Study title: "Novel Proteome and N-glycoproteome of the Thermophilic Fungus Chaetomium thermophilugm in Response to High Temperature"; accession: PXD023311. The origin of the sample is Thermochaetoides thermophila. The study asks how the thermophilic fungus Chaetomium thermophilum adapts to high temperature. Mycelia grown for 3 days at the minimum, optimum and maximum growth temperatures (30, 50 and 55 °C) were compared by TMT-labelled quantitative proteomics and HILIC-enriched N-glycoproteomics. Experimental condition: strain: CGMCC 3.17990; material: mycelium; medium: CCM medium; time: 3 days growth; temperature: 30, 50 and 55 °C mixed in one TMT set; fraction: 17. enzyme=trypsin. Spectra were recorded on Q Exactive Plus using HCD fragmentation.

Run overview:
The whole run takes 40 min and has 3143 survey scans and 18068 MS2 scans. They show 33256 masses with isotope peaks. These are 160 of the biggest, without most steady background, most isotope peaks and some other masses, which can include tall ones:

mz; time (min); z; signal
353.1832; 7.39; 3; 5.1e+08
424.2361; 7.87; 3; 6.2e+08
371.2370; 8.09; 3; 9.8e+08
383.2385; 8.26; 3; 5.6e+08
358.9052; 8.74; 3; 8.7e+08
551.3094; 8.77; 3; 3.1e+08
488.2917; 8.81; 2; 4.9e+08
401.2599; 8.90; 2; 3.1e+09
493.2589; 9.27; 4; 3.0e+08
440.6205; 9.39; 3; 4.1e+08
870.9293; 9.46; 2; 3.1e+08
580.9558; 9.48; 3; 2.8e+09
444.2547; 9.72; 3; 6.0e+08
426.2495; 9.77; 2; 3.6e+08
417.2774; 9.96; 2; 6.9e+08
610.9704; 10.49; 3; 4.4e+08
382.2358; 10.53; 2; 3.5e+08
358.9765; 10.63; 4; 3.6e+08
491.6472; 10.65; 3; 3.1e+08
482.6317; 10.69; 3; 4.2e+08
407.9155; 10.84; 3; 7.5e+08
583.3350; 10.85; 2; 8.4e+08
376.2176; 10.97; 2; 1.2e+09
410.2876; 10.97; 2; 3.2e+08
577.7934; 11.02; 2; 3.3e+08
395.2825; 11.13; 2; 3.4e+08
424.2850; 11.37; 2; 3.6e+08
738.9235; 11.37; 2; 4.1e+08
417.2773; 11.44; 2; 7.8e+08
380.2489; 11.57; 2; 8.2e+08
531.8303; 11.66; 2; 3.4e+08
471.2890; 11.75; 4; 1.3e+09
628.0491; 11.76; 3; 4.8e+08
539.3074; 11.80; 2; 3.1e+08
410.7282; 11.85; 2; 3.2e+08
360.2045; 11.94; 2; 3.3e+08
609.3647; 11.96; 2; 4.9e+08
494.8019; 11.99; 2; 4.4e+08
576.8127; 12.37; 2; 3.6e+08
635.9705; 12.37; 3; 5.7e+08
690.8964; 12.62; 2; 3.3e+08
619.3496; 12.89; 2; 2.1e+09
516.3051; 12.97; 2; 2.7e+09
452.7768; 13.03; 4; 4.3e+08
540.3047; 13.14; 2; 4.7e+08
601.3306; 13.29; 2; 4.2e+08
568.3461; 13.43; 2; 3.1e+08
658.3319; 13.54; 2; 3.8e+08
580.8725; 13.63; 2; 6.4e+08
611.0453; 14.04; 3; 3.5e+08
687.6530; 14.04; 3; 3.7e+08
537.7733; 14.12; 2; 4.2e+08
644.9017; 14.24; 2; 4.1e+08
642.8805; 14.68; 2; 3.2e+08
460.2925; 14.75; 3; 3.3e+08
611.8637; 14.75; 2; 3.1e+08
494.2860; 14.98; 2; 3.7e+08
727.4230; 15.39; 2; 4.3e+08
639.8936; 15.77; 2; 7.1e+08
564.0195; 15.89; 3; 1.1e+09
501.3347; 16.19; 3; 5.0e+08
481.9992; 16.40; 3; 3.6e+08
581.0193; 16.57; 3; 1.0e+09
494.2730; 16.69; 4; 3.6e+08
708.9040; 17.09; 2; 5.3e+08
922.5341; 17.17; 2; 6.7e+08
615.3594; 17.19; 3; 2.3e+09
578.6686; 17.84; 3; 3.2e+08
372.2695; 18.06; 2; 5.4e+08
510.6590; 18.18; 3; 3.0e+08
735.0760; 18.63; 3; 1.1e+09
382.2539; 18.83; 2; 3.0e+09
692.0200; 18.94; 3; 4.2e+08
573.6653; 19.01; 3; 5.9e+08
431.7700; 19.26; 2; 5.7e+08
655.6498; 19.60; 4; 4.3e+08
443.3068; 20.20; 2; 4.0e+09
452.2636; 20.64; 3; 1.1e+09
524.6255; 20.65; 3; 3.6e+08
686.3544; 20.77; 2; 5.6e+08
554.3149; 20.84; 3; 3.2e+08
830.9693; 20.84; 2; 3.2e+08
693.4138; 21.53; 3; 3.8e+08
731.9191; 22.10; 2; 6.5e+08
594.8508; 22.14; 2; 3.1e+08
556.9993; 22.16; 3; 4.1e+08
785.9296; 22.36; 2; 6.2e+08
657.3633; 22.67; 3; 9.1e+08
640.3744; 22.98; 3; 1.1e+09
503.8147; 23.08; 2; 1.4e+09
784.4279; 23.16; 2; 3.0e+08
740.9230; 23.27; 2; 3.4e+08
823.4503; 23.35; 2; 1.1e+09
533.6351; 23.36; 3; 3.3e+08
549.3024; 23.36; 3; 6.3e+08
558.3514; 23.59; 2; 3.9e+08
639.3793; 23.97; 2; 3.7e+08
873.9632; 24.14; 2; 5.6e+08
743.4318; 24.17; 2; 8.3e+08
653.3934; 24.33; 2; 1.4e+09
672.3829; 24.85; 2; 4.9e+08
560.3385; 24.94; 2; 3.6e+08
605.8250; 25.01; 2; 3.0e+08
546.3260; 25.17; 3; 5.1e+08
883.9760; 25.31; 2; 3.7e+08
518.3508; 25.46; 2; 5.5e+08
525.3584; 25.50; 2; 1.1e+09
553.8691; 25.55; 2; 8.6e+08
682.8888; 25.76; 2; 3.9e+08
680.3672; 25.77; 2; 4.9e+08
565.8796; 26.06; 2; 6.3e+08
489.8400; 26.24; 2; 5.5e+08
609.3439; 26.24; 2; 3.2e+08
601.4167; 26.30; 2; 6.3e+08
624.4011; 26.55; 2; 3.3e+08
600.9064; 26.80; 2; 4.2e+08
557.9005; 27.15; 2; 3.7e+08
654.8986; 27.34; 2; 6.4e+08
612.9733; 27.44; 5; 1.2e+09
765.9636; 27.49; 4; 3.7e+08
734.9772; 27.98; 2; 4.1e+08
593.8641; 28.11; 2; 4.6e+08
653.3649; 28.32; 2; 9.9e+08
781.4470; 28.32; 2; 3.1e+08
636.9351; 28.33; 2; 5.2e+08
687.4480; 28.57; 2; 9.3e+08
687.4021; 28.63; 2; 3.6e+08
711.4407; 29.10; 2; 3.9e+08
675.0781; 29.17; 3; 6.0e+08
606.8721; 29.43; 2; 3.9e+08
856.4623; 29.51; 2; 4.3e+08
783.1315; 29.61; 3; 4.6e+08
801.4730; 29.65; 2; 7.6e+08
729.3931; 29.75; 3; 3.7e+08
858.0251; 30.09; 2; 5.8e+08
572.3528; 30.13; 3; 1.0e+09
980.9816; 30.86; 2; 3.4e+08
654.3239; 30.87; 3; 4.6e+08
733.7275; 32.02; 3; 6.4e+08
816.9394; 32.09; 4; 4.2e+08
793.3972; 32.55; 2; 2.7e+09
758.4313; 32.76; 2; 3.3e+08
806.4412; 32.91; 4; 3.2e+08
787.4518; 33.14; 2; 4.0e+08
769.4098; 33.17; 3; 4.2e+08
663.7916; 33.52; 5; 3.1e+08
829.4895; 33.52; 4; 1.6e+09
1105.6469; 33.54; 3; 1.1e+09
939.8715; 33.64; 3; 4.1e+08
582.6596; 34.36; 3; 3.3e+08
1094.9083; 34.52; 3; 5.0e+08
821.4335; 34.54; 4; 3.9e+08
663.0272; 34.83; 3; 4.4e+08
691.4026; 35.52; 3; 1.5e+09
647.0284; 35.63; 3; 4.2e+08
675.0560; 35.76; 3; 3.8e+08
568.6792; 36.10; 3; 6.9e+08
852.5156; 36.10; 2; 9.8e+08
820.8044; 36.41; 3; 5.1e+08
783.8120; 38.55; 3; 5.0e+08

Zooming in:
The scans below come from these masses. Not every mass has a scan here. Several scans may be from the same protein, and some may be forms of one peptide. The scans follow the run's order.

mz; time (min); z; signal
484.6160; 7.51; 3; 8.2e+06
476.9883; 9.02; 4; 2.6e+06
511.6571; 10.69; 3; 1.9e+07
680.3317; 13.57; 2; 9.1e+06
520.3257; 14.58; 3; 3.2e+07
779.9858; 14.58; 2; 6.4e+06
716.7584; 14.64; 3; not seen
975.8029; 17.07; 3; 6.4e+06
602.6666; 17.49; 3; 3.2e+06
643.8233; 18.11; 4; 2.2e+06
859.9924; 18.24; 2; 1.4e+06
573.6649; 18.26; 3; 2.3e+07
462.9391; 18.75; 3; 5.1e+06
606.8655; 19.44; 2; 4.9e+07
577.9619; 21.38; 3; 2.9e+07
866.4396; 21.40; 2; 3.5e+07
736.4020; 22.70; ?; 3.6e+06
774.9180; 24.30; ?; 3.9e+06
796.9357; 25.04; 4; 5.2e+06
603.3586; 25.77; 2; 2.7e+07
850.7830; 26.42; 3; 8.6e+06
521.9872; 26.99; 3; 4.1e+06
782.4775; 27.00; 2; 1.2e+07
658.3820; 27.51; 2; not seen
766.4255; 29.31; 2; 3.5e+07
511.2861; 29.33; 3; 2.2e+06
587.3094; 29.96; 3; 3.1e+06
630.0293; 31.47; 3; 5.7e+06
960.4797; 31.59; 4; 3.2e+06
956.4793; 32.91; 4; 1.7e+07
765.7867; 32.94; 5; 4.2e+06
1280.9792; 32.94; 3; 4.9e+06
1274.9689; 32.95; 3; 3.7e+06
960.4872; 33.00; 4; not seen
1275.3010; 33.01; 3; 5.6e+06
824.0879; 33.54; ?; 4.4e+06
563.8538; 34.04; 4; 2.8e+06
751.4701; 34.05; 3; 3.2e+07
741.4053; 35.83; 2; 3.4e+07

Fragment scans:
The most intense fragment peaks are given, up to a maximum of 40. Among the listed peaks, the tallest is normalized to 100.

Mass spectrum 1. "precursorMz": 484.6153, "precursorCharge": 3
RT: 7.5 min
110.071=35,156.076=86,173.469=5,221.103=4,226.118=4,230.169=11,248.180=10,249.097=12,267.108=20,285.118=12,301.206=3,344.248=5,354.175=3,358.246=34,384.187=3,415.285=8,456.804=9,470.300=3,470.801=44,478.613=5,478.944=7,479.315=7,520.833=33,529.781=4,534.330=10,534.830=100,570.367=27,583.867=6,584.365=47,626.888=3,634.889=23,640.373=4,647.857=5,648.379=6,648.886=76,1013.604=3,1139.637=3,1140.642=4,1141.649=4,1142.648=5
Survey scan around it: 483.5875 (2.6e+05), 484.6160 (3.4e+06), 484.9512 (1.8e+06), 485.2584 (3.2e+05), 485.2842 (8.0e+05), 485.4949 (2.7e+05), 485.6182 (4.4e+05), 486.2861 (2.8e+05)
Peptide matches:
  [TMT6plex]-AGK[TMT6plex]PQQVEH, very strong
Explained peaks: b6++ (534.830), y1+ (156.076), b8++ (648.886), b7++ (584.365), b5++ (470.801), imm H (110.071), b3++ (358.246), y2-H2O+ (267.108), y2+ (285.118), cleaved tag (230.169), int GK[TMT6plex] (415.285), parent-NH3+++ (478.944), parent-H2O+++ (478.613), b8-NH3++ (640.373), int PQ (226.118), int PQQ (354.175), y3+ (384.187), b1+ (301.206)

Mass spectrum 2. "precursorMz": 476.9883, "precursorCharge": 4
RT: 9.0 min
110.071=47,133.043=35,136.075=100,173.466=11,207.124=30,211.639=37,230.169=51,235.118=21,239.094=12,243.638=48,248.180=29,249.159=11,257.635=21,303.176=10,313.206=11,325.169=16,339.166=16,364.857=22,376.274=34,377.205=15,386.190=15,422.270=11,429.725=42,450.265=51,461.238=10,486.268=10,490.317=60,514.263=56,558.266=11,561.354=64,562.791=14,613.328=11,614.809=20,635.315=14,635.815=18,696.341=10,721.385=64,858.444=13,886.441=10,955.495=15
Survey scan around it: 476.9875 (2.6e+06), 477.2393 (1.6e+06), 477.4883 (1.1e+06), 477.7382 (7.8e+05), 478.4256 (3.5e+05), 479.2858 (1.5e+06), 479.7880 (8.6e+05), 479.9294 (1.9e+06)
Peptide matches:
  [TMT6plex]-M[Oxidation]HYLC[Carbamidomethyl]PHC[Carbamidomethyl]ANK[TMT6plex], very strong
Explained peaks: imm Y (136.075), y4+ (721.385), y3+ (561.354), y2+ (490.317), b2+ (514.263), cleaved tag (230.169), b2-CH4SO+ (450.265), imm H (110.071), y5++ (429.725), imm C(cam) (133.043), y1+ (376.274), int PH-CO (207.124), b2++ (257.635), int PH (235.118), y8++ (614.809), b3++ (339.166), b1+ (377.205), y6+ (955.495), y5+ (858.444), y7++ (558.266), b3-CH4SO+ (613.328), a2+ (486.268), b5-CH4SO+ (886.441), y9++ (696.341)

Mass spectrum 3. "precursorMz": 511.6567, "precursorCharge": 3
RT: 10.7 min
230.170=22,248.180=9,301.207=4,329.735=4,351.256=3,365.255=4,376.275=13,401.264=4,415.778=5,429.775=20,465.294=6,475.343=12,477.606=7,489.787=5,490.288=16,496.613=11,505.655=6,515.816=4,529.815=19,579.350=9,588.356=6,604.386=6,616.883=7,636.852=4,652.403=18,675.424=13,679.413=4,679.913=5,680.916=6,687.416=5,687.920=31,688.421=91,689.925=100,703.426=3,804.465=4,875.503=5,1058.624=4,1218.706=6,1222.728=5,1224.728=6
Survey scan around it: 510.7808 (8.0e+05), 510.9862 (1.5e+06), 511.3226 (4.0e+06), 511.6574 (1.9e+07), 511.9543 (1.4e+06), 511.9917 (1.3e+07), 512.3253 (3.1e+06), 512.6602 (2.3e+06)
Peptide matches:
  [TMT6plex]-AK[TMT6plex]AEAEVK[TMT6plex], very strong
Explained peaks: cleaved tag (230.170), b4++ (429.775), b6++ (529.815), y1+ (376.275), y4+ (675.424), y2+ (475.343), b7++ (579.350), y7++ (616.883), y3+ (604.386), parent-H2O+++ (505.655), b5++ (465.294), y6+ (875.503), b3++ (365.255), b2++ (329.735), y5+ (804.465), b6+ (1058.624), b1+ (301.207)

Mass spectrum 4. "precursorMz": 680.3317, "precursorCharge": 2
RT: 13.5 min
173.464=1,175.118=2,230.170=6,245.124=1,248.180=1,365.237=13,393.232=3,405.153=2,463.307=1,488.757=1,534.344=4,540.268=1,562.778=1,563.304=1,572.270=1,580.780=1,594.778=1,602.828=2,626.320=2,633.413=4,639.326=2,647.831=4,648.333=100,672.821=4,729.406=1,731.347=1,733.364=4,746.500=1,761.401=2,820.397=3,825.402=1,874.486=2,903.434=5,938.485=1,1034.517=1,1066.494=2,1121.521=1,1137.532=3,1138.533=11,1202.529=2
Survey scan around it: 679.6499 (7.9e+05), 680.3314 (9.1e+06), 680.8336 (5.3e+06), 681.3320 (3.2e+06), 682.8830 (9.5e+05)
Peptide matches:
  [TMT6plex]-YM[Oxidation]SPTLC[Carbamidomethyl]SR, very strong
Explained peaks: parent-CH4SO++ (648.333), a1+ (365.237), cleaved tag (230.170), y8-CH4SO+ (903.434), y6+ (733.364), y7+ (820.397), b1+ (393.232), y1+ (175.118), b5-CH4SO+ (761.401), b6-CH4SO+ (874.486), y3-NH3+ (405.153), b3-CH4SO+ (563.304), b5+ (825.402), b6+ (938.485), y2-NH3+ (245.124), b2+ (540.268), b7-CH4SO+ (1034.517)

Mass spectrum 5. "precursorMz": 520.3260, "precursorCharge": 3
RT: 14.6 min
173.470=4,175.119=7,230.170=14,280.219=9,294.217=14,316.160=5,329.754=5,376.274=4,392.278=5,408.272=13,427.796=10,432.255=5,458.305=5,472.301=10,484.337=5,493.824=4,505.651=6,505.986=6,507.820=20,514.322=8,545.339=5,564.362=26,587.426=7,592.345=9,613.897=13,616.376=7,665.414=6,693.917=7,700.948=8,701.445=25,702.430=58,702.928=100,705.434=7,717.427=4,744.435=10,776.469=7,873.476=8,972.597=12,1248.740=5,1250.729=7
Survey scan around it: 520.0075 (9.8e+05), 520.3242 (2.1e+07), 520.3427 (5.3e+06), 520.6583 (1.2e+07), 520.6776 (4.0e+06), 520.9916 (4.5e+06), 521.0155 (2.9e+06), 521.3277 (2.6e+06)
Peptide matches:
  [TMT6plex]-K[TMT6plex]VEQALVTGR, very strong
Explained peaks: b6++ (564.362), b5++ (507.820), b1++ (294.217), cleaved tag (230.170), b3++ (408.272), b7++ (613.897), b4++ (472.301), y7+ (744.435), y8+ (873.476), parent-H2O+++ (514.322), b1+ (587.426), y1+ (175.119), y6+ (616.376), y5+ (545.339), y4+ (432.255), y3-NH3+ (316.160)

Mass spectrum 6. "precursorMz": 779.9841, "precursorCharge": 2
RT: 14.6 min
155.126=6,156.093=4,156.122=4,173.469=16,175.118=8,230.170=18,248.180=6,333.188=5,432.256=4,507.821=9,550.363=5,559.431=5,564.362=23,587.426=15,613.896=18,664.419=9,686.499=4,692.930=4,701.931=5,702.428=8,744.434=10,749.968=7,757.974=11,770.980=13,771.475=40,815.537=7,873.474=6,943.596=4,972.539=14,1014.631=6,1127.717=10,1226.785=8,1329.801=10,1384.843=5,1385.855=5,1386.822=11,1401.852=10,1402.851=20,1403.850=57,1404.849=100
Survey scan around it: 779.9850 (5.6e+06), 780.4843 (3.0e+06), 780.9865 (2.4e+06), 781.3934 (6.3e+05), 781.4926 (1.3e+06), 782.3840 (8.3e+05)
The same neutral mass as scan 5, at another charge and at about the same time. Recurring here: that scan's b1+, b5++, b6++, b7++, y1+, y4+, y7+ and y8+.
Peptide matches:
  [TMT6plex]-K[TMT6plex]VEQALVTGR, very strong
Explained peaks: parent-NH3++ (771.475), b6++ (564.362), b7++ (613.896), cleaved tag (230.170), b1+ (587.426), y9+ (972.539), parent-H2O++ (770.980), y7+ (744.434), b6+ (1127.717), b8++ (664.419), b5++ (507.821), b7+ (1226.785), y1+ (175.118), b3+ (815.537), y8+ (873.474), b5+ (1014.631), b9+ isotope (1385.855), b9+ (1384.843), y3+ (333.188), a1+ (559.431), b4+ (943.596), b9++ (692.930), b2+ (686.499), y4+ (432.256)

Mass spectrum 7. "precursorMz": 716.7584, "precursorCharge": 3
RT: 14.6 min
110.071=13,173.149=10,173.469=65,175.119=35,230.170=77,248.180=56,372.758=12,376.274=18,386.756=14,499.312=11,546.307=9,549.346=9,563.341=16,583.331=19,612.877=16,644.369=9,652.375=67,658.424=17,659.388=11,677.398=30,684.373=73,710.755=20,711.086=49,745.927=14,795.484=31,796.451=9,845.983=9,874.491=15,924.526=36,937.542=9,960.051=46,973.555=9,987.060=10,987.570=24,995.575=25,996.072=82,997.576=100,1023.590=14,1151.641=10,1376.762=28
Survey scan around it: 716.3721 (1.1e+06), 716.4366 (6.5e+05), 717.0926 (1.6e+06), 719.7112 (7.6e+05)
Peptide matches: unidentified

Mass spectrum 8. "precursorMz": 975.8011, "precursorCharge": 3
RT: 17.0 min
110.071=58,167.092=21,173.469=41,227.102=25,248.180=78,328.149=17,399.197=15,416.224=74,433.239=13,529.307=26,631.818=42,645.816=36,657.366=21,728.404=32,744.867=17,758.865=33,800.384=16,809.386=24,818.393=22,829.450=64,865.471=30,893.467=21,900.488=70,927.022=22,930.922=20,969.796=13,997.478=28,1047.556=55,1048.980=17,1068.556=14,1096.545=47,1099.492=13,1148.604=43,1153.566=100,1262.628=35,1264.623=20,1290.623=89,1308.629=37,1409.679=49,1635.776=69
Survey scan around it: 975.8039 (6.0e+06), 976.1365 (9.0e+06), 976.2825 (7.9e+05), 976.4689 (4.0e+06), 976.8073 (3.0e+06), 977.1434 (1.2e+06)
Peptide matches:
  [TMT6plex]-Q[Ammonia-loss]ASQPESGVGHPETC[Carbamidomethyl]TFATAQLPSGR, very weak
  [TMT6plex]-QASQ[Ammonia-loss]PESGVGHPETC[Carbamidomethyl]TFATAQLPSGR, very weak
Localization is not certain.
Explained peaks (top candidate): b10+ (1153.566), b11+ (1290.623), y4+ (416.224), y9+ (900.488), y15+ (1635.776), y8+ (829.450), imm H (110.071), y10+ (1047.556), y13+ (1409.679), b9+ (1096.545), y11+ (1148.604), y12+ (1308.629), b11++ (645.816), a11+ (1262.628), b13++ (758.865), y7+ (728.404), b8+ (997.478), y5+ (529.307), int PE (227.102), b14++ (809.386), y15++ (818.393), y6+ (657.366), b16-H2O++ (930.922), b18++ (1048.980), int PET (328.149), b14-H2O++ (800.384), y4-NH3+ (399.197), a9+ (1068.556), parent-H2O+++ (969.796), b19++ (1099.492)

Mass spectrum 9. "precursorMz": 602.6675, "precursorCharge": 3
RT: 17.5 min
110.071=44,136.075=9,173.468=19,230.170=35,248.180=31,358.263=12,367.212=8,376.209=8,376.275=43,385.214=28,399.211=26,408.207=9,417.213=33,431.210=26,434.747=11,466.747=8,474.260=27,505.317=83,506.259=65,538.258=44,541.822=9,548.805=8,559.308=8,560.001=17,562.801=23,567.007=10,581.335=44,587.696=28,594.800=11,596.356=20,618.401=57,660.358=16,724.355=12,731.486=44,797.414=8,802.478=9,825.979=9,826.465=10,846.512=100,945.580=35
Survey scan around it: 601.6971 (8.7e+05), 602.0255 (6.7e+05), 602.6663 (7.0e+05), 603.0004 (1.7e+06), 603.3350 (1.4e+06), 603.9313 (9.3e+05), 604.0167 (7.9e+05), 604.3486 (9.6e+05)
Peptide matches:
  [TMT6plex]-M[Oxidation]VM[Oxidation]THVDLIEK[TMT6plex], very strong
Explained peaks: y5+ (846.512), y2+ (505.317), y3+ (618.401), parent-CH4SO+++ (581.335), imm H (110.071), y4+ (731.486), b7++ (538.258), y1+ (376.275), cleaved tag (230.170), y6+ (945.580), b5++ (431.210), b4-CH4SO+ (660.358), b4+ (724.355), y1-H2O+ (358.263), b8++ (594.800), y7++ (541.822), b3-CH4SO+ (559.308), b5-CH4SO+ (797.414)

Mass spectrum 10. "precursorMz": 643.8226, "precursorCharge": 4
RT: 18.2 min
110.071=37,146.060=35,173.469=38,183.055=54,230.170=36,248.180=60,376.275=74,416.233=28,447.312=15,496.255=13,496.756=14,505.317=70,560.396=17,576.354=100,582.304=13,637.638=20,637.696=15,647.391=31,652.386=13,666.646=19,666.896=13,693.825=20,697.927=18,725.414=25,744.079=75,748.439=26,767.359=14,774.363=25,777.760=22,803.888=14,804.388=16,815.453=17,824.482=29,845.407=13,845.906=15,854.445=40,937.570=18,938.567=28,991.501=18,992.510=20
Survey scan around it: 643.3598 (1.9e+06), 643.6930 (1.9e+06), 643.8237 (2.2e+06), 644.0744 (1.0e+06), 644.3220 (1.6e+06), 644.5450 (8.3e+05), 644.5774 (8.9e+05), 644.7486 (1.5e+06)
Peptide matches: unknown
Several fragments fit a peptide of similar m/z: [TMT6plex]-APQAAGVIHSDFEK[TMT6plex]/3 at m/z 643.36, with y1+ (376.275), y2+ (505.317), y3+ (652.386), b6+ (725.414), b7+ (824.482), y5+ (854.445), b8+ (937.570), y6+ (991.501)

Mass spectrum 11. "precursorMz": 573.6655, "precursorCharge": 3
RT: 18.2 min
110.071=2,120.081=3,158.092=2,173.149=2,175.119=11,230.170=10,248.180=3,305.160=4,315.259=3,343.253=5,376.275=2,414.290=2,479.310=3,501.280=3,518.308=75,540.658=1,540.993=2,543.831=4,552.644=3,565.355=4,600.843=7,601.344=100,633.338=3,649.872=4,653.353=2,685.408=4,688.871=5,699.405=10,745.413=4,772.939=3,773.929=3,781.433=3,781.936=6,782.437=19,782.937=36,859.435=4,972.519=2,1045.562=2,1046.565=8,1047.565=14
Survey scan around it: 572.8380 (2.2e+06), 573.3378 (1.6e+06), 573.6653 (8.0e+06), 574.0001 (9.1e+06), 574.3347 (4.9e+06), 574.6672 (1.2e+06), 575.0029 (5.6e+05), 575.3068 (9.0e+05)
Peptide matches:
  [TMT6plex]-LAGK[TMT6plex]EEDPVFR, very strong
Explained peaks: b7++ (601.344), y4+ (518.308), y1+ (175.119), cleaved tag (230.170), b9++ (699.405), b1+ (343.253), y10++ (688.871), y2-NH3+ (305.160), b8++ (649.872), b6++ (543.831), y5+ (633.338), y4-NH3+ (501.280), imm F (120.081), b5++ (479.310), b10++ (772.939), a1+ (315.259), b2+ (414.290), y9++ (653.353), y1-NH3+ (158.092)

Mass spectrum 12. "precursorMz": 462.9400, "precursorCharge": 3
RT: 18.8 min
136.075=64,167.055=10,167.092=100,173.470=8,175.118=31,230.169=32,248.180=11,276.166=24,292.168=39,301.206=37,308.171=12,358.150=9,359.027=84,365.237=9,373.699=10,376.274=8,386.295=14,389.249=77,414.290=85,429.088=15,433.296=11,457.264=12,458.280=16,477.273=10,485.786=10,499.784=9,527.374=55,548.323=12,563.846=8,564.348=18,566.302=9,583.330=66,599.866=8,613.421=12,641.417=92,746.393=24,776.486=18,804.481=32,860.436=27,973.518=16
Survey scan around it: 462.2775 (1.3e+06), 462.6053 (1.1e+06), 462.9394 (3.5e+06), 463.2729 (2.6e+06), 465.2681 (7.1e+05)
Peptide matches:
  [TMT6plex]-AILNYH[Carbamidomethyl]LTR, strong
Explained peaks: b4+ (641.417), b2+ (414.290), y3+ (389.249), y4+ (583.330), imm Y (136.075), b3+ (527.374), y4++ (292.168), b1+ (301.206), b5+ (804.481), cleaved tag (230.169), y1+ (175.118), y6+ (860.436), y5+ (746.393), y2+ (276.166), a5+ (776.486), y7+ (973.518), a2+ (386.295), int H[Carbamidomethyl]L (308.171), a4+ (613.421), parent-NH3+++ (457.264), y5++ (373.699), int YH[Carbamidomethyl] (358.150), y4-NH3+ (566.302), b6++ (499.784)

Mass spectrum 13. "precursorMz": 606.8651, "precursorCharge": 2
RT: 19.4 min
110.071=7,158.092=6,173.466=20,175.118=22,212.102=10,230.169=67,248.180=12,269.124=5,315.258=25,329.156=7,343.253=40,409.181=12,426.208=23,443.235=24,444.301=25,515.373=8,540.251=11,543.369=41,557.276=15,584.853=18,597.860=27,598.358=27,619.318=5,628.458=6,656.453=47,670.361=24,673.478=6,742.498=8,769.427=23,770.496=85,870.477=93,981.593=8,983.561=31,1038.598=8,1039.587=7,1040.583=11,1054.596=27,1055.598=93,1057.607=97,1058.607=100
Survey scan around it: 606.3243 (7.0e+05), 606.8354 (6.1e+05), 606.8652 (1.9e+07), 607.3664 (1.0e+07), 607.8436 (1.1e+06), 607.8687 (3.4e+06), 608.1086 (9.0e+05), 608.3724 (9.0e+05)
Peptide matches:
  [TMT6plex]-LTVLNPNGR, very strong
Explained peaks: y8+ (870.477), b5+ (770.496), cleaved tag (230.169), b4+ (656.453), b3+ (543.369), b1+ (343.253), parent-H2O++ isotope (598.358), parent-H2O++ (597.860), a1+ (315.258), b2+ (444.301), y6+ (670.361), y4+ (443.235), y4-NH3+ (426.208), y7+ (769.427), y1+ (175.118), y5+ (557.276), y5-NH3+ (540.251), int NP (212.102), b7+ (981.593), a5+ (742.498), a3+ (515.373), y3-NH3+ (329.156), a4+ (628.458), y1-NH3+ (158.092), int PNG (269.124)

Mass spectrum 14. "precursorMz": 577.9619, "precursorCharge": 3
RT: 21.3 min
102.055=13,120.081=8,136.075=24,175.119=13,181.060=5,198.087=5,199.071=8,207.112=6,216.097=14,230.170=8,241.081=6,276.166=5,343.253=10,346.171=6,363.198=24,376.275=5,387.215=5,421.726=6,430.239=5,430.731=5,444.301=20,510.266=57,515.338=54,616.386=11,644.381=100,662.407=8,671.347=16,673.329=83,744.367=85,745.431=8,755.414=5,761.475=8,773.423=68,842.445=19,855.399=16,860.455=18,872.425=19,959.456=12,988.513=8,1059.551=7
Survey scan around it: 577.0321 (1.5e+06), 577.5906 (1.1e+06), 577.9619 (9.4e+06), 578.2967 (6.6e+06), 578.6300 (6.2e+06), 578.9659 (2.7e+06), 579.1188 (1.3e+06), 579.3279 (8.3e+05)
Peptide matches:
  [TMT6plex]-LTAEESQAYFSTR, very strong
Explained peaks: b4+ (644.381), y6+ (744.367), y5+ (673.329), b5+ (773.423), y4+ (510.266), b3+ (515.338), y3+ (363.198), imm Y (136.075), b2+ (444.301), b6-H2O+ (842.445), y7+ (872.425), b6+ (860.455), y7-NH3+ (855.399), int SQ (216.097), y1+ (175.119), imm E (102.055), y8+ (959.456), a4+ (616.386), b1+ (343.253), a5+ (745.431), b7+ (988.513), cleaved tag (230.170), imm F (120.081), b8+ (1059.551), y3-NH3+ (346.171), b5-H2O+ (755.414), int SQ-H2O (198.087), y2+ (276.166)

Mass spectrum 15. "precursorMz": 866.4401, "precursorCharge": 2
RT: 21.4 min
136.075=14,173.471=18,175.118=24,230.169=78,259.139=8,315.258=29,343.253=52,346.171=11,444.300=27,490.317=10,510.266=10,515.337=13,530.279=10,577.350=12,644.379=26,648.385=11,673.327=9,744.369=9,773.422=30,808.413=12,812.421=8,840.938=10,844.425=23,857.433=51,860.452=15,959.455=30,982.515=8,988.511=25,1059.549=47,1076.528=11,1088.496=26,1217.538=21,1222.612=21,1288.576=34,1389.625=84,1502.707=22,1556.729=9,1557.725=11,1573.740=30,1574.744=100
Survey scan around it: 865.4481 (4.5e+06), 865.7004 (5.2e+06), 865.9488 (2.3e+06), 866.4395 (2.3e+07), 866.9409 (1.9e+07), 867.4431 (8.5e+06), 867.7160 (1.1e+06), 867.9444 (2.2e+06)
Same neutral mass as scan 14, in a different charge state and at about the same time. Recurring here: scan 14's b6+, b7+, b8+, y1+, y4+, y5+, y6+ and y8+.
Peptide matches:
  [TMT6plex]-LTAEESQAYFSTR, very strong
Explained peaks: y12+ (1389.625), cleaved tag (230.169), b1+ (343.253), parent-H2O++ (857.433), b8+ (1059.549), y11+ (1288.576), b5+ (773.422), y8+ (959.455), a1+ (315.258), b2+ (444.300), y9+ (1088.496), b4+ (644.379), b7+ (988.511), y1+ (175.118), b9+ (1222.612), y10+ (1217.538), b6+ (860.452), imm Y (136.075), b3+ (515.337), y3-NH3+ (346.171), y4+ (510.266), y5+ (673.327), y6+ (744.369), y2-NH3+ (259.139)

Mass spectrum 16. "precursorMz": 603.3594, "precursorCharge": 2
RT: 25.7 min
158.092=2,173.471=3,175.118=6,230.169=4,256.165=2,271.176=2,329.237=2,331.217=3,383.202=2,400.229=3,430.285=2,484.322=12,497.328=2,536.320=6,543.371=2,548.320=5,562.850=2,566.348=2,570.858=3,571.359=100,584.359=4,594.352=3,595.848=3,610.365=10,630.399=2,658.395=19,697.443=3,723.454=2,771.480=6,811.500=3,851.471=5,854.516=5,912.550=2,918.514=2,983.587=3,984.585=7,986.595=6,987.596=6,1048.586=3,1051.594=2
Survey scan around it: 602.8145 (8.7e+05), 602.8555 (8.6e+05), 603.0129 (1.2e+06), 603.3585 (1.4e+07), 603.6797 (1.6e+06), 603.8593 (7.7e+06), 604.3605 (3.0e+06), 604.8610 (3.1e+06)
Peptide matches:
  [TMT6plex]-TVLDLM[Oxidation]LR, very strong
Explained peaks: parent-CH4SO++ (571.359), b4+ (658.395), y4-CH4SO+ (484.322), b5+ (771.480), y1+ (175.118), y4+ (548.320), b6-CH4SO+ (854.516), cleaved tag (230.169), parent-H2O++ (594.352), y7-CH4SO+ (811.500), b1+ (331.217), b6+ (918.514), y2-NH3+ (271.176), b2+ (430.285), a4+ (630.399), b3+ (543.371), y1-NH3+ (158.092)
Likely interfering peptide: [TMT6plex]-VPASLNDSALPIPGAR/3 at m/z 603.01, with y4+ (400.229), b3+ (497.328), b4+ (584.359), y6+ (610.365), b5+ (697.443), y7+ (723.454)

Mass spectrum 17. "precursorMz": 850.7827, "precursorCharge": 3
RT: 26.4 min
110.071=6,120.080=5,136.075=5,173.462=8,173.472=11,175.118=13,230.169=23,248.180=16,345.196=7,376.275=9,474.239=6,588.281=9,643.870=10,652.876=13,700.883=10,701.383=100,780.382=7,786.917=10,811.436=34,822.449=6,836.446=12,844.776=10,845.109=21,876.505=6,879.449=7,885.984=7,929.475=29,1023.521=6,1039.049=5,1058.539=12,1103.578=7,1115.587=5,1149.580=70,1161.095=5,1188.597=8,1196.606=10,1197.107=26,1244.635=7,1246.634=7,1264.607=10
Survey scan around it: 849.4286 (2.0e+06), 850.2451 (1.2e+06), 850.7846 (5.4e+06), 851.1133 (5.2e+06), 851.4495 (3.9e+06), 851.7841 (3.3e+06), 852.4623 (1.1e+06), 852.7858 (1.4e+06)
Peptide matches:
  [TMT6plex]-DENLLDK[TMT6plex]N[Deamidated]GNVVC[Carbamidomethyl]GGALFR, very strong
Explained peaks: b8++ (701.383), y11+ (1149.580), y13++ (811.436), b6+ (929.475), cleaved tag (230.169), parent-NH3+++ (845.109), y1+ (175.118), b11++ (836.446), b16++ (1058.539), b7++ (643.870), parent-H2O+++ (844.776), b10++ (786.917), y12+ (1264.607), b3+ (588.281), y8+ (879.449), b1+ (345.196), y18++ (1103.578), b12++ (885.984), y7+ (780.382), b2+ (474.239), y17++ (1039.049), imm F (120.080)

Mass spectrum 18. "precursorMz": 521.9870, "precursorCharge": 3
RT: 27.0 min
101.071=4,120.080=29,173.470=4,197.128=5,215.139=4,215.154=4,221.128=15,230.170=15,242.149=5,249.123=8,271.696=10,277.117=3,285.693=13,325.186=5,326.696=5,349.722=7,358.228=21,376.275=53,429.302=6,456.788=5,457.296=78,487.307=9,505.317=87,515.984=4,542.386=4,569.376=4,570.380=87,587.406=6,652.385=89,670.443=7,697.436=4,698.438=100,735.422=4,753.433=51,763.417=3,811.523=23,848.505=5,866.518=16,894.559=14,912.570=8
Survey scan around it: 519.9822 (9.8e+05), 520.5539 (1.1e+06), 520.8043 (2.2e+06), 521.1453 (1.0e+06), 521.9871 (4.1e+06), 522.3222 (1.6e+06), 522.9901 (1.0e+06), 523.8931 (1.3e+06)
Peptide matches:
  [TMT6plex]-QVIQLTFEK[TMT6plex], very strong
Explained peaks: b4+ (698.438), y3+ (652.385), b3+ (570.380), y2+ (505.317), b2+ (457.296), y1+ (376.275), y4+ (753.433), imm F (120.080), b5+ (811.523), b1+ (358.228), y5+ (866.518), cleaved tag (230.170), int TF-CO (221.128), b6-H2O+ (894.559), y2-H2O+ (487.307), b6+ (912.570), int TF (249.123), a4+ (670.443), a2+ (429.302), int IQ (242.149), y5-H2O+ (848.505), int LT-H2O (197.128), y3++ (326.696), a3+ (542.386), parent-H2O+++ (515.984), y4-H2O+ (735.422), int LT (215.139), imm Q (101.071), int FE (277.117)

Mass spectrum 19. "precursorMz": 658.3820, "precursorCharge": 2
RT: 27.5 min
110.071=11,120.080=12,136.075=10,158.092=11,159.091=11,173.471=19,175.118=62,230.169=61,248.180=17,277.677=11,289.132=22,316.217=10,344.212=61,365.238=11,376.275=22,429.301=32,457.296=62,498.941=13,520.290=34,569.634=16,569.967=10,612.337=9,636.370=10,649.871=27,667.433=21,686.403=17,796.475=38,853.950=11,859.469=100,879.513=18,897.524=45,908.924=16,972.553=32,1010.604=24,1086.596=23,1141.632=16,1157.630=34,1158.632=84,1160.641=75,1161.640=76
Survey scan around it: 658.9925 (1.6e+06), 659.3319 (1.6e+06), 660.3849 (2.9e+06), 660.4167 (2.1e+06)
Peptide matches:
  [TMT6plex]-NLPLETIMR, very strong
Explained peaks: y7+ (859.469), y1+ (175.118), b2+ (457.296), cleaved tag (230.169), b1+ (344.212), b6+ (897.524), b5+ (796.475), y4+ (520.290), a2+ (429.301), y8+ (972.553), parent-NH3++ (649.871), b7+ (1010.604), y2-NH3+ (289.132), b4+ (667.433), b6-H2O+ (879.513), y1-NH3+ (158.092), a1+ (316.217)

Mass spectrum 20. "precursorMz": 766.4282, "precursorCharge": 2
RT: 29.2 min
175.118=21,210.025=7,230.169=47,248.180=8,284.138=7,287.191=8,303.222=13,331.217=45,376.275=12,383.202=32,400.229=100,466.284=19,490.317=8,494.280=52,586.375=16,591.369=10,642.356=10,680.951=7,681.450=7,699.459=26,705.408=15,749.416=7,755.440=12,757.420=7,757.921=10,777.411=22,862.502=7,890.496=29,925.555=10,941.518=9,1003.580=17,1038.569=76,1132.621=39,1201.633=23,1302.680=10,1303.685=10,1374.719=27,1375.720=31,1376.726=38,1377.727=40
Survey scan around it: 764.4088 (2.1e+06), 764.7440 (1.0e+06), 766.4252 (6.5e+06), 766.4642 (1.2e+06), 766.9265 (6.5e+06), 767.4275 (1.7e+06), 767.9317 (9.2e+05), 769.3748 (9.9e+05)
Peptide matches:
  [TMT6plex]-TYPWLLEPGAR, very strong
Explained peaks: y4+ (400.229), y9+ (1038.569), b2+ (494.280), cleaved tag (230.169), b1+ (331.217), b7+ (1132.621), y4-NH3+ (383.202), b5+ (890.496), y10+ (1201.633), b4+ (777.411), y1+ (175.118), a2+ (466.284), b6+ (1003.580), a1+ (303.222), y7+ (755.440), parent-H2O++ isotope (757.921), y6+ (642.356), y8+ (941.518), a4+ (749.416), parent-H2O++ (757.420), a5+ (862.502), int PW (284.138)

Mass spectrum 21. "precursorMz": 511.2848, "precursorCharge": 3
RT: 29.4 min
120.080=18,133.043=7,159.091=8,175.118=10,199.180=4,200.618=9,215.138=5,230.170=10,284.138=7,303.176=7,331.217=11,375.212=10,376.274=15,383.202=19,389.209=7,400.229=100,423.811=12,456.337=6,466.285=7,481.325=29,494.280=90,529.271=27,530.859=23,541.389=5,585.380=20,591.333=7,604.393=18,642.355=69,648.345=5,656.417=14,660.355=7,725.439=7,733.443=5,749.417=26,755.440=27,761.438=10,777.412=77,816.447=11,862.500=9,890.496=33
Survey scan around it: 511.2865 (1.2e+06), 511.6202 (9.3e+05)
The same neutral mass as scan 20, in a different charge state and at about the same time. Recurring here: that scan's b1+, b2+, b4+, b5+, y1+, y4+, y6+ and y7+.
Peptide matches:
  [TMT6plex]-TYPWLLEPGAR, very strong
Explained peaks: y4+ (400.229), b2+ (494.280), b4+ (777.412), y6+ (642.355), b5+ (890.496), y5+ (529.271), y7+ (755.440), a4+ (749.417), y4-NH3+ (383.202), b1+ (331.217), cleaved tag (230.170), y1+ (175.118), a5+ (862.500), y4++ (200.618), imm W (159.091), b3+ (591.333), int PW (284.138), y3+ (303.176), a2+ (466.285)

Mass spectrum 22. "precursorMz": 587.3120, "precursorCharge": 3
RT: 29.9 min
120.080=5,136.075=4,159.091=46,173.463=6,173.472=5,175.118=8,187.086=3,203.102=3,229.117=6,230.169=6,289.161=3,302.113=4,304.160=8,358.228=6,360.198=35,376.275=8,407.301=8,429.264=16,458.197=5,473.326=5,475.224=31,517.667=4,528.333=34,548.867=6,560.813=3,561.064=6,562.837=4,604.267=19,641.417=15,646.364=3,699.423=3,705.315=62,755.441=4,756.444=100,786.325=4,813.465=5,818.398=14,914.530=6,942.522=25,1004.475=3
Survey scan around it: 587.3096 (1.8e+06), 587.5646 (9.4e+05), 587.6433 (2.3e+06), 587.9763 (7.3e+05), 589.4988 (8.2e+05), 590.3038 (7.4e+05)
Peptide matches:
  [TMT6plex]-QAVIDWITEN[Deamidated]ANR, very strong
Explained peaks: b5+ (756.444), y6+ (705.315), imm W (159.091), y3+ (360.198), b3+ (528.333), y4+ (475.224), b6+ (942.522), y5+ (604.267), b2+ (429.264), b4+ (641.417), y7+ (818.398), y1+ (175.118), a6+ (914.530), int ID (229.117), cleaved tag (230.169), b1+ (358.228), y4-NH3+ (458.197), int DW (302.113), y2+ (289.161), y8+ (1004.475)

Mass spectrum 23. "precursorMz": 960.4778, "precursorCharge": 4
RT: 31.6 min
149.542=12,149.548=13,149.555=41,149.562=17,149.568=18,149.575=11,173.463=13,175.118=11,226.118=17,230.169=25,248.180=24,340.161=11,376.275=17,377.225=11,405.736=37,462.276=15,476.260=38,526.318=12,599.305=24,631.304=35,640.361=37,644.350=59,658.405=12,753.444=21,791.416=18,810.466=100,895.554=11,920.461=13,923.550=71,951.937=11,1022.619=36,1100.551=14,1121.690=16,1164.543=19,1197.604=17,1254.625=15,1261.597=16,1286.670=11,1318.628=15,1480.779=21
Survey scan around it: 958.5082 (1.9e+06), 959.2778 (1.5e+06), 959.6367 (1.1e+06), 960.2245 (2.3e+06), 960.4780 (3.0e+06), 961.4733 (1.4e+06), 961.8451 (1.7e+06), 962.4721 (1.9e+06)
Peptide matches:
  [TMT6plex]-APQNLGIVVDDEPQNSTVNIDAGPPM[Oxidation]EFPAPFGR at M+1, moderate
Explained peaks: b6+ (810.466), b7+ (923.550), y6+ (644.350), y4+ (476.260), b4+ (640.361), b8+ (1022.619), y11++ (631.304), cleaved tag (230.169), y11-CH4SO++ (599.305), b5+ (753.444), b12+ (1480.779), y10+ (1164.543), y7+ (791.416), y11-CH4SO+ (1197.604), int PQ (226.118), b9+ (1121.690), y11+ (1261.597), y12-CH4SO+ (1254.625), y12+ (1318.628), y10-CH4SO+ (1100.551), y8+ (920.461), b3+ (526.318), y1+ (175.118), a7+ (895.554), int PQN (340.161)

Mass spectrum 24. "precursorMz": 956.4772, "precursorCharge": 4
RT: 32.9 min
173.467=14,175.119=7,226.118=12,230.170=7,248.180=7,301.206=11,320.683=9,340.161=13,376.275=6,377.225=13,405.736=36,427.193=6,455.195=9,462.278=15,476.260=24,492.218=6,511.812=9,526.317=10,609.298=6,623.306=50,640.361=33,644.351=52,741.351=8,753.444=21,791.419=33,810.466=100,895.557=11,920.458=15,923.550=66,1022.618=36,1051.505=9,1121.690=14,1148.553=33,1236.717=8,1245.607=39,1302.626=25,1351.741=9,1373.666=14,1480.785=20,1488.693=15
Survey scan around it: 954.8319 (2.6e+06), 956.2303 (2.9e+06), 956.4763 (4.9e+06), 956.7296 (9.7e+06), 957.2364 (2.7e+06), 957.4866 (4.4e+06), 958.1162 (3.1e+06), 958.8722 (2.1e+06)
Peptide matches:
  [TMT6plex]-APQNLGIVVDDEPQNSTVNIDAGPPMEFPAPFGR at M+1, weak
  [TMT6plex]-APQNLGIVVDDEPQN[Deamidated]STVNIDAGPPMEFPAPFGR, very weak
  [TMT6plex]-APQNLGIVVDDEPQNSTVN[Deamidated]IDAGPPMEFPAPFGR, very weak
The extra dalton could be deamidation or an isotope peak.
Explained peaks (top candidate): b6+ (810.466), b7+ (923.550), y6+ (644.351), y11++ (623.306), y11+ (1245.607), b8+ (1022.618), b4+ (640.361), y10+ (1148.553), y7+ (791.419), y12+ (1302.626), y4+ (476.260), b5+ (753.444), b12+ (1480.785), y8+ (920.458), y14+ (1488.693), y13+ (1373.666), b9+ (1121.690), int PQN (340.161), int PQ (226.118), b1+ (301.206), a7+ (895.557), b3+ (526.317), y9+ (1051.505), b11+ (1351.741), int PPME (455.195), b10+ (1236.717), cleaved tag (230.170), y1+ (175.119), int PQNS (427.193)

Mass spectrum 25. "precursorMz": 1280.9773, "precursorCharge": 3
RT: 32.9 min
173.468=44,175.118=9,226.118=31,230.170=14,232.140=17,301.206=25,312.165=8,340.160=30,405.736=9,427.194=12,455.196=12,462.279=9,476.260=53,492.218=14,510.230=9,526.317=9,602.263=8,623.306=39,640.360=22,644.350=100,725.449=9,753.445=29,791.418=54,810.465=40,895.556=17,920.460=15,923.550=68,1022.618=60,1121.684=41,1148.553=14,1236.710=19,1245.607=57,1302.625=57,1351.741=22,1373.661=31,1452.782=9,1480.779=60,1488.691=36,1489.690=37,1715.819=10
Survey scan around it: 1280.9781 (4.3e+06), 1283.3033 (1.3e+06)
Peptide matches:
  [TMT6plex]-APQNLGIVVDDEP[Oxidation]QNSTVNIDAGPPMEFPAPFGR at M+3, very strong
Explained peaks: y6+ (644.350), b7+ (923.550), b12+ (1480.779), b8+ (1022.618), y12+ (1302.625), y11+ (1245.607), y7+ (791.418), y4+ (476.260), b9+ (1121.684), b6+ (810.465), y11++ (623.306), y14+ isotope (1489.690), y14+ (1488.691), y13+ (1373.661), int PQ (226.118), int PQN (340.160), b5+ (753.445), b1+ (301.206), b11+ (1351.741), b4+ (640.360), b10+ (1236.710), y2+ (232.140), a7+ (895.556), y8+ (920.460), cleaved tag (230.170), y10+ (1148.553), int PPME (455.196), y16+ (1715.819), a5+ (725.449), y1+ (175.118), a12+ (1452.782), b3+ (526.317), int PPMEF (602.263)

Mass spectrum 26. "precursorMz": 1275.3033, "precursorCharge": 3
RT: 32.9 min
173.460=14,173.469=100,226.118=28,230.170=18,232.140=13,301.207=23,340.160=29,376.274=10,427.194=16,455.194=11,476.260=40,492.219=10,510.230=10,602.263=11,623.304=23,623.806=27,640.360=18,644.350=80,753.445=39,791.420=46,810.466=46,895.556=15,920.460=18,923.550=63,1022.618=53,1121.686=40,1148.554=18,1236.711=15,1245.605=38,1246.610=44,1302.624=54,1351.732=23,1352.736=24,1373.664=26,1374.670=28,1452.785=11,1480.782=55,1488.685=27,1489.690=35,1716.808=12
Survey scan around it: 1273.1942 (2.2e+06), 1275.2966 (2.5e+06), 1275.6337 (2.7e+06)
Peptide matches:
  [TMT6plex]-APQNLGIVVDDEPQNSTVNIDAGPPMEFPAPFGR at M+2, moderate
  [TMT6plex]-APQNLGIVVDDEPQNSTVN[Deamidated]IDAGPPMEFPAPFGR at M+1, very weak
The extra dalton could be deamidation or an isotope peak.
Explained peaks (top candidate): y6+ (644.350), b7+ (923.550), b12+ (1480.782), y12+ (1302.624), b8+ (1022.618), y7+ (791.420), b6+ (810.466), y11+ isotope (1246.610), y4+ (476.260), b9+ (1121.686), b5+ (753.445), y11+ (1245.605), y14+ isotope (1489.690), int PQN (340.160), int PQ (226.118), y13+ isotope (1374.670), y11++ isotope (623.806), y14+ (1488.685), y13+ (1373.664), b11+ isotope (1352.736), y11++ (623.304), b11+ (1351.732), b1+ (301.207), b4+ (640.360), y8+ (920.460), cleaved tag (230.170), y10+ (1148.554), int PQNS (427.194), a7+ (895.556), b10+ (1236.711), y2+ (232.140), a12+ (1452.785), int PPME (455.194), int PPMEF (602.263)

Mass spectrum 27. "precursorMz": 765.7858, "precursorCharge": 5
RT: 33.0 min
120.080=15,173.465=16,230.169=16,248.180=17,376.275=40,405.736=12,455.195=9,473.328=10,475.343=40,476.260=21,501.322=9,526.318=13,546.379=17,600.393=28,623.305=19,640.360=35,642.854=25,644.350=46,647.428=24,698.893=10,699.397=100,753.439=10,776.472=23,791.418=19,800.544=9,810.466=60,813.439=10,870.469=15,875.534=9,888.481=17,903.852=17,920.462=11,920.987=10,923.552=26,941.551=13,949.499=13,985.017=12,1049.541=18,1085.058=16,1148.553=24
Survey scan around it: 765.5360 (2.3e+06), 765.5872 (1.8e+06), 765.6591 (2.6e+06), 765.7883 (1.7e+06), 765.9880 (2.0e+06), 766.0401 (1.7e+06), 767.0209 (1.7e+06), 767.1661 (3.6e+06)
Peptide matches:
  [TMT6plex]-APQNLGIVVDDEPQNSTVNIDAGPPMEFPAPFGR at M+3, moderate
Explained peaks: b6+ (810.466), y6+ (644.350), b4+ (640.360), b7+ (923.552), y10+ (1148.553), y4+ (476.260), y11++ (623.305), y7+ (791.418), cleaved tag (230.169), imm F (120.080), b3+ (526.318), y8+ (920.462), b5+ (753.439), int PPME (455.195)

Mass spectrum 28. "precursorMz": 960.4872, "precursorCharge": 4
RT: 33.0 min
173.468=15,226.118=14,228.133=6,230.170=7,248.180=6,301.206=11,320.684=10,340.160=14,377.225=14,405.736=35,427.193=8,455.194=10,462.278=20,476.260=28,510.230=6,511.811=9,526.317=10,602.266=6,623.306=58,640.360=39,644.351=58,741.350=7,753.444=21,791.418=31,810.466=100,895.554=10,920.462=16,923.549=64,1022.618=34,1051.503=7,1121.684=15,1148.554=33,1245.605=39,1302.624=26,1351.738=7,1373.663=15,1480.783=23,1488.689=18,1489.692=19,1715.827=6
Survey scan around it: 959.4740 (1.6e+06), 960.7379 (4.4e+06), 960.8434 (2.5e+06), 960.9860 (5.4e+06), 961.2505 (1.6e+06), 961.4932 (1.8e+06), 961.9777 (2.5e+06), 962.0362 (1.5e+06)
Peptide matches:
  [TMT6plex]-APQNLGIVVDDEP[Oxidation]QNSTVNIDAGPPMEFPAPFGR at M+1, strong
Explained peaks: b6+ (810.466), b7+ (923.549), y6+ (644.351), y11++ (623.306), y11+ (1245.605), b4+ (640.360), b8+ (1022.618), y10+ (1148.554), y7+ (791.418), y4+ (476.260), y12+ (1302.624), b12+ (1480.783), b5+ (753.444), y14+ isotope (1489.692), y14+ (1488.689), y8+ (920.462), y13+ (1373.663), b9+ (1121.684), int PQN (340.160), int PQ (226.118), b1+ (301.206), b3+ (526.317), a7+ (895.554), int PPME (455.194), y9+ (1051.503), b11+ (1351.738), cleaved tag (230.170), int PPMEF (602.266), y16+ (1715.827), int NL (228.133)

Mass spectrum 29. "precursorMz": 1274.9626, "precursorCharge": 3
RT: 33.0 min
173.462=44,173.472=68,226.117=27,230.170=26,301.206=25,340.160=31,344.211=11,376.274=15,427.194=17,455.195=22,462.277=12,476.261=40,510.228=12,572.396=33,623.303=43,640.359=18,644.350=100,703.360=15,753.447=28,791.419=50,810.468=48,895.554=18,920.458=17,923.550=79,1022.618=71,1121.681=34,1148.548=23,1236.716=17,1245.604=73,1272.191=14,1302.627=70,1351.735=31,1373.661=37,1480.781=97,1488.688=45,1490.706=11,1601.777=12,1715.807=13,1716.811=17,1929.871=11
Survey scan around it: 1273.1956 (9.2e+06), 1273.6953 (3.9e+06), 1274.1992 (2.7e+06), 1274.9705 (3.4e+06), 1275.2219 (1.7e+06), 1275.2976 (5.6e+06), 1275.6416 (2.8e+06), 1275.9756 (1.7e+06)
Peptide matches:
  [TMT6plex]-APQNLGIVVDDEPQN[Deamidated]STVNIDAGPPMEFPAPFGR, weak
  [TMT6plex]-APQNLGIVVDDEPQNSTVN[Deamidated]IDAGPPMEFPAPFGR, very weak
  [TMT6plex]-APQNLGIVVDDEPQ[Deamidated]NSTVNIDAGPPMEFPAPFGR, very weak
  [TMT6plex]-APQNLGIVVDDEPQNSTVNIDAGPPMEFPAPFGR at M+1, very weak
The extra dalton could be deamidation or an isotope peak.
Explained peaks (top candidate): y6+ (644.350), b12+ (1480.781), b7+ (923.550), y11+ (1245.604), b8+ (1022.618), y12+ (1302.627), y7+ (791.419), b6+ (810.468), y14+ (1488.688), y11++ (623.303), y4+ (476.261), y13+ (1373.661), b9+ (1121.681), b11+ (1351.735), int PQN (340.160), b5+ (753.447), int PQ (226.117), cleaved tag (230.170), b1+ (301.206), y10+ (1148.548), int PPME (455.195), b4+ (640.359), a7+ (895.554), y8+ (920.458), b10+ (1236.716), y16+ isotope (1716.811), y16+ (1715.807), y15+ (1601.777)

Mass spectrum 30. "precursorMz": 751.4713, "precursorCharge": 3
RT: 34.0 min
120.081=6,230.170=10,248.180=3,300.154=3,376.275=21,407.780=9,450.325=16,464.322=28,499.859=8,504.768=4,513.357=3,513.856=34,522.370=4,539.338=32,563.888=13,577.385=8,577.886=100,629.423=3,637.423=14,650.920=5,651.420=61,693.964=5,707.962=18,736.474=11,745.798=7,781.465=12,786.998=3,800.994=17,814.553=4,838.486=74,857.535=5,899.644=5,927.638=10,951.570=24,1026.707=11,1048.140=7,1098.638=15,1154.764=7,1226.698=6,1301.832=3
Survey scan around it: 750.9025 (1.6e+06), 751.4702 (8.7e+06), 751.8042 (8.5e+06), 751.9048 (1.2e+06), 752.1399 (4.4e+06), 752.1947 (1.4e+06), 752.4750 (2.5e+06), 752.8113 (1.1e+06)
Peptide matches:
  [TMT6plex]-K[TMT6plex]GLGLVQFIGELYK[TMT6plex], very strong
Explained peaks: b7++ (577.886), y5+ (838.486), b8++ (651.420), b6++ (513.856), y2+ (539.338), b5++ (464.322), y6+ (951.570), y1+ (376.275), b9++ (707.962), b11++ (800.994), y7+ (1098.638), y4+ (781.465), b6+ (1026.707), b10++ (736.474), b5+ (927.638), cleaved tag (230.170), b4++ (407.780), parent-NH3+++ (745.798), b7+ (1154.764), y8+ (1226.698), imm F (120.081), b12++ (857.535), a5+ (899.644), b4+ (814.553), b8+ (1301.832), int IGE (300.154)

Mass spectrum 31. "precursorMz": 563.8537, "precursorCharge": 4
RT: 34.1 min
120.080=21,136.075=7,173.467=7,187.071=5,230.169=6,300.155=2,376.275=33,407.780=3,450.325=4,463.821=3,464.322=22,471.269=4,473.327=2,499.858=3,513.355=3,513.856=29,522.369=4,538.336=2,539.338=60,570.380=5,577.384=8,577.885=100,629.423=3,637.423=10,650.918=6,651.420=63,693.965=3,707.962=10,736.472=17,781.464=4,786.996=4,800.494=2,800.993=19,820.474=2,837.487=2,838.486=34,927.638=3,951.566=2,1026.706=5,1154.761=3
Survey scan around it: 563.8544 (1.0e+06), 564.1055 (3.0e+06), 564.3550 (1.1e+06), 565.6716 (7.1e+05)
The same neutral mass as scan 30, in a different charge state and at about the same time. Shared peaks include scan 30's b9++, b10++, b11++, y1+, y2+, y4+, y5+ and y6+.
Peptide matches:
  [TMT6plex]-K[TMT6plex]GLGLVQFIGELYK[TMT6plex], very strong
Explained peaks: b7++ (577.885), b8++ (651.420), y2+ (539.338), y5+ (838.486), y1+ (376.275), b6++ (513.856), b5++ (464.322), imm F (120.080), b11++ (800.993), b10++ (736.472), b9++ (707.962), imm Y (136.075), cleaved tag (230.169), b6+ (1026.706), int GE (187.071), y4+ (781.464), b7+ (1154.761), b5+ (927.638), b4++ (407.780), int IGE (300.155), y5-H2O+ (820.474), y6+ (951.566)

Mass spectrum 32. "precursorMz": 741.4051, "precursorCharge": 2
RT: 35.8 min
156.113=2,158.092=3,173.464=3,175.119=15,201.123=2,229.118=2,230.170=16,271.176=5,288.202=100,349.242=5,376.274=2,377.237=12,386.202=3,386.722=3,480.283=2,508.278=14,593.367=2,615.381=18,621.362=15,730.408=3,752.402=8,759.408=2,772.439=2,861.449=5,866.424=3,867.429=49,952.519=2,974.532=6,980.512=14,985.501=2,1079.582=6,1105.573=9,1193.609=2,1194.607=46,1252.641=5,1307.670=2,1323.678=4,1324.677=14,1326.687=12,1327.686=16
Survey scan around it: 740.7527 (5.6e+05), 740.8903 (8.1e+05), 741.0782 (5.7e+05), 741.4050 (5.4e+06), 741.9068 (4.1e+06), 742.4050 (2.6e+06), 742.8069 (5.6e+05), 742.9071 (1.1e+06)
Peptide matches:
  [TMT6plex]-FMLMDIVDLR, very strong
Explained peaks: y2+ (288.202), b5+ (867.429), b8+ (1194.607), y5+ (615.381), cleaved tag (230.170), y1+ (175.119), b3+ (621.362), b6+ (980.512), b2+ (508.278), b1+ (377.237), y9+ (1105.573), b4+ (752.402), b7+ (1079.582), y8+ (974.532), y7+ (861.449), y2-NH3+ (271.176), a1+ (349.242), y1-NH3+ (158.092), y3-NH3+ (386.202), y6+ (730.408), a2+ (480.283), int DI-CO (201.123), a3+ (593.367), int DI (229.118), a6+ (952.519)

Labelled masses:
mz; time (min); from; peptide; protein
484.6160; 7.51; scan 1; [TMT6plex]-AGK[TMT6plex]PQQVEH; ATP citrate synthase (G0S248)
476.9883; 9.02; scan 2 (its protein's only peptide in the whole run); [TMT6plex]-M[Oxidation]HYLC[Carbamidomethyl]PHC[Carbamidomethyl]ANK[TMT6plex]; Large ribosomal subunit protein bL32m (G0RZ50) (rests on one peptide)
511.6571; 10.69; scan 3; [TMT6plex]-AK[TMT6plex]AEAEVK[TMT6plex]; MIF4G domain-containing protein (G0SFP0)
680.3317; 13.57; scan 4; [TMT6plex]-YM[Oxidation]SPTLC[Carbamidomethyl]SR; Trehalose synthase-like protein (G0S338)
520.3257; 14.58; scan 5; [TMT6plex]-K[TMT6plex]VEQALVTGR; ADP-ribosylhydrolase ARH3 (G0SG22)
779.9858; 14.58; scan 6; [TMT6plex]-K[TMT6plex]VEQALVTGR; ADP-ribosylhydrolase ARH3 (G0SG22)
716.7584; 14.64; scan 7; not assigned; -
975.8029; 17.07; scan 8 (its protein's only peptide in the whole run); [TMT6plex]-Q[Ammonia-loss]ASQPESGVGHPETC[Carbamidomethyl]TFATAQLPSGR (only a guess); pyridoxal 5'-phosphate synthase (G0S578), if the peptide is right (rests on one peptide)
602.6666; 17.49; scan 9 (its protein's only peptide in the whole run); [TMT6plex]-M[Oxidation]VM[Oxidation]THVDLIEK[TMT6plex]; DNA-directed RNA polymerases I, II, and III subunit RPABC5 (G0SCS7) (rests on one peptide)
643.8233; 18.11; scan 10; not assigned; -
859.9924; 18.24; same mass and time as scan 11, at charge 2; [TMT6plex]-LAGK[TMT6plex]EEDPVFR; ADP-ribosylhydrolase ARH3 (G0SG22)
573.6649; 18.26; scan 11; [TMT6plex]-LAGK[TMT6plex]EEDPVFR; ADP-ribosylhydrolase ARH3 (G0SG22)
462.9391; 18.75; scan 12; [TMT6plex]-AILNYH[Carbamidomethyl]LTR; ATP citrate synthase (G0S248)
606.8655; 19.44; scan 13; [TMT6plex]-LTVLNPNGR; ATP citrate synthase (G0S248)
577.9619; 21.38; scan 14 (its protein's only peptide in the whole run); [TMT6plex]-LTAEESQAYFSTR; pyridoxal 5'-phosphate synthase (G0S578) (rests on one peptide)
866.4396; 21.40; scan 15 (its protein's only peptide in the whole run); [TMT6plex]-LTAEESQAYFSTR; pyridoxal 5'-phosphate synthase (G0S578) (rests on one peptide)
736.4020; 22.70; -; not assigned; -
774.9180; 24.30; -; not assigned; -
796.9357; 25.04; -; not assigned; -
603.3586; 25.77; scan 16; [TMT6plex]-TVLDLM[Oxidation]LR; ATP citrate synthase (G0S248)
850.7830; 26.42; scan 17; [TMT6plex]-DENLLDK[TMT6plex]N[Deamidated]GNVVC[Carbamidomethyl]GGALFR; MIF4G domain-containing protein (G0SFP0)
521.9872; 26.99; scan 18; [TMT6plex]-QVIQLTFEK[TMT6plex]; MIF4G domain-containing protein (G0SFP0)
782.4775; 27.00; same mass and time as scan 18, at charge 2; [TMT6plex]-QVIQLTFEK[TMT6plex]; MIF4G domain-containing protein (G0SFP0)
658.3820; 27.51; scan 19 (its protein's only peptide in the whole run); [TMT6plex]-NLPLETIMR; Carboxylic ester hydrolase (G0RZB1) (rests on one peptide)
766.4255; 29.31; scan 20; [TMT6plex]-TYPWLLEPGAR; ATP citrate synthase (G0S248)
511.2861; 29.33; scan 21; [TMT6plex]-TYPWLLEPGAR; ATP citrate synthase (G0S248)
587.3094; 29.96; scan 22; [TMT6plex]-QAVIDWITEN[Deamidated]ANR; Trehalose synthase-like protein (G0S338)
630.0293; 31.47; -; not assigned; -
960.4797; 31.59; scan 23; [TMT6plex]-APQNLGIVVDDEPQNSTVNIDAGPPM[Oxidation]EFPAPFGR at M+1 (uncertain); ATP citrate synthase (G0S248), if the peptide is right
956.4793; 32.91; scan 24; [TMT6plex]-APQNLGIVVDDEPQNSTVNIDAGPPMEFPAPFGR at M+1 (uncertain); ATP citrate synthase (G0S248)
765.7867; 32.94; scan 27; [TMT6plex]-APQNLGIVVDDEPQNSTVNIDAGPPMEFPAPFGR at M+3 (uncertain); ATP citrate synthase (G0S248), if the peptide is right
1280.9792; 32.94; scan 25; [TMT6plex]-APQNLGIVVDDEP[Oxidation]QNSTVNIDAGPPMEFPAPFGR at M+3; ATP citrate synthase (G0S248)
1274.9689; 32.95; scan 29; [TMT6plex]-APQNLGIVVDDEPQN[Deamidated]STVNIDAGPPMEFPAPFGR (uncertain); ATP citrate synthase (G0S248)
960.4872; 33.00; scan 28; [TMT6plex]-APQNLGIVVDDEP[Oxidation]QNSTVNIDAGPPMEFPAPFGR at M+1; ATP citrate synthase (G0S248)
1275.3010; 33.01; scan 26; [TMT6plex]-APQNLGIVVDDEPQNSTVNIDAGPPMEFPAPFGR at M+2 (uncertain); ATP citrate synthase (G0S248)
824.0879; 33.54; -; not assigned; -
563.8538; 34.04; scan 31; [TMT6plex]-K[TMT6plex]GLGLVQFIGELYK[TMT6plex]; MIF4G domain-containing protein (G0SFP0)
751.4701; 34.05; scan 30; [TMT6plex]-K[TMT6plex]GLGLVQFIGELYK[TMT6plex]; MIF4G domain-containing protein (G0SFP0)
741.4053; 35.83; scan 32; [TMT6plex]-FMLMDIVDLR; MIF4G domain-containing protein (G0SFP0)

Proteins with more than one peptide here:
- Scans 1, 12, 13, 16, 20, 21, 24, 25, 26, 28 and 29: 6 peptides of ATP citrate synthase (CTHT_0015970, G0S248, Chaetomium thermophilum). These scans cover residues 13-21, 63-73, 108-116, 265-298, 320-328 and 376-383 of its 489 residues. Scans 23 and 27 may belong here too.
- Scans 3, 17, 18, 30, 31 and 32: 5 peptides of MIF4G domain-containing protein (CTHT_0071550, G0SFP0, Chaetomium thermophilum). These scans cover residues 772-779, 1233-1241, 1269-1287, 1330-1343 and 1417-1426 of its 1608 residues.
- Scans 4 and 22: 2 peptides of Trehalose synthase-like protein (CTHT_0019540, G0S338, Chaetomium thermophilum). These scans cover residues 433-441 and 611-623 of its 1039 residues.
- Scans 5, 6 and 11: 2 peptides of ADP-ribosylhydrolase ARH3 (CTHT_0064750, G0SG22, Chaetomium thermophilum). These scans cover residues 221-231 and 240-249 of its 356 residues.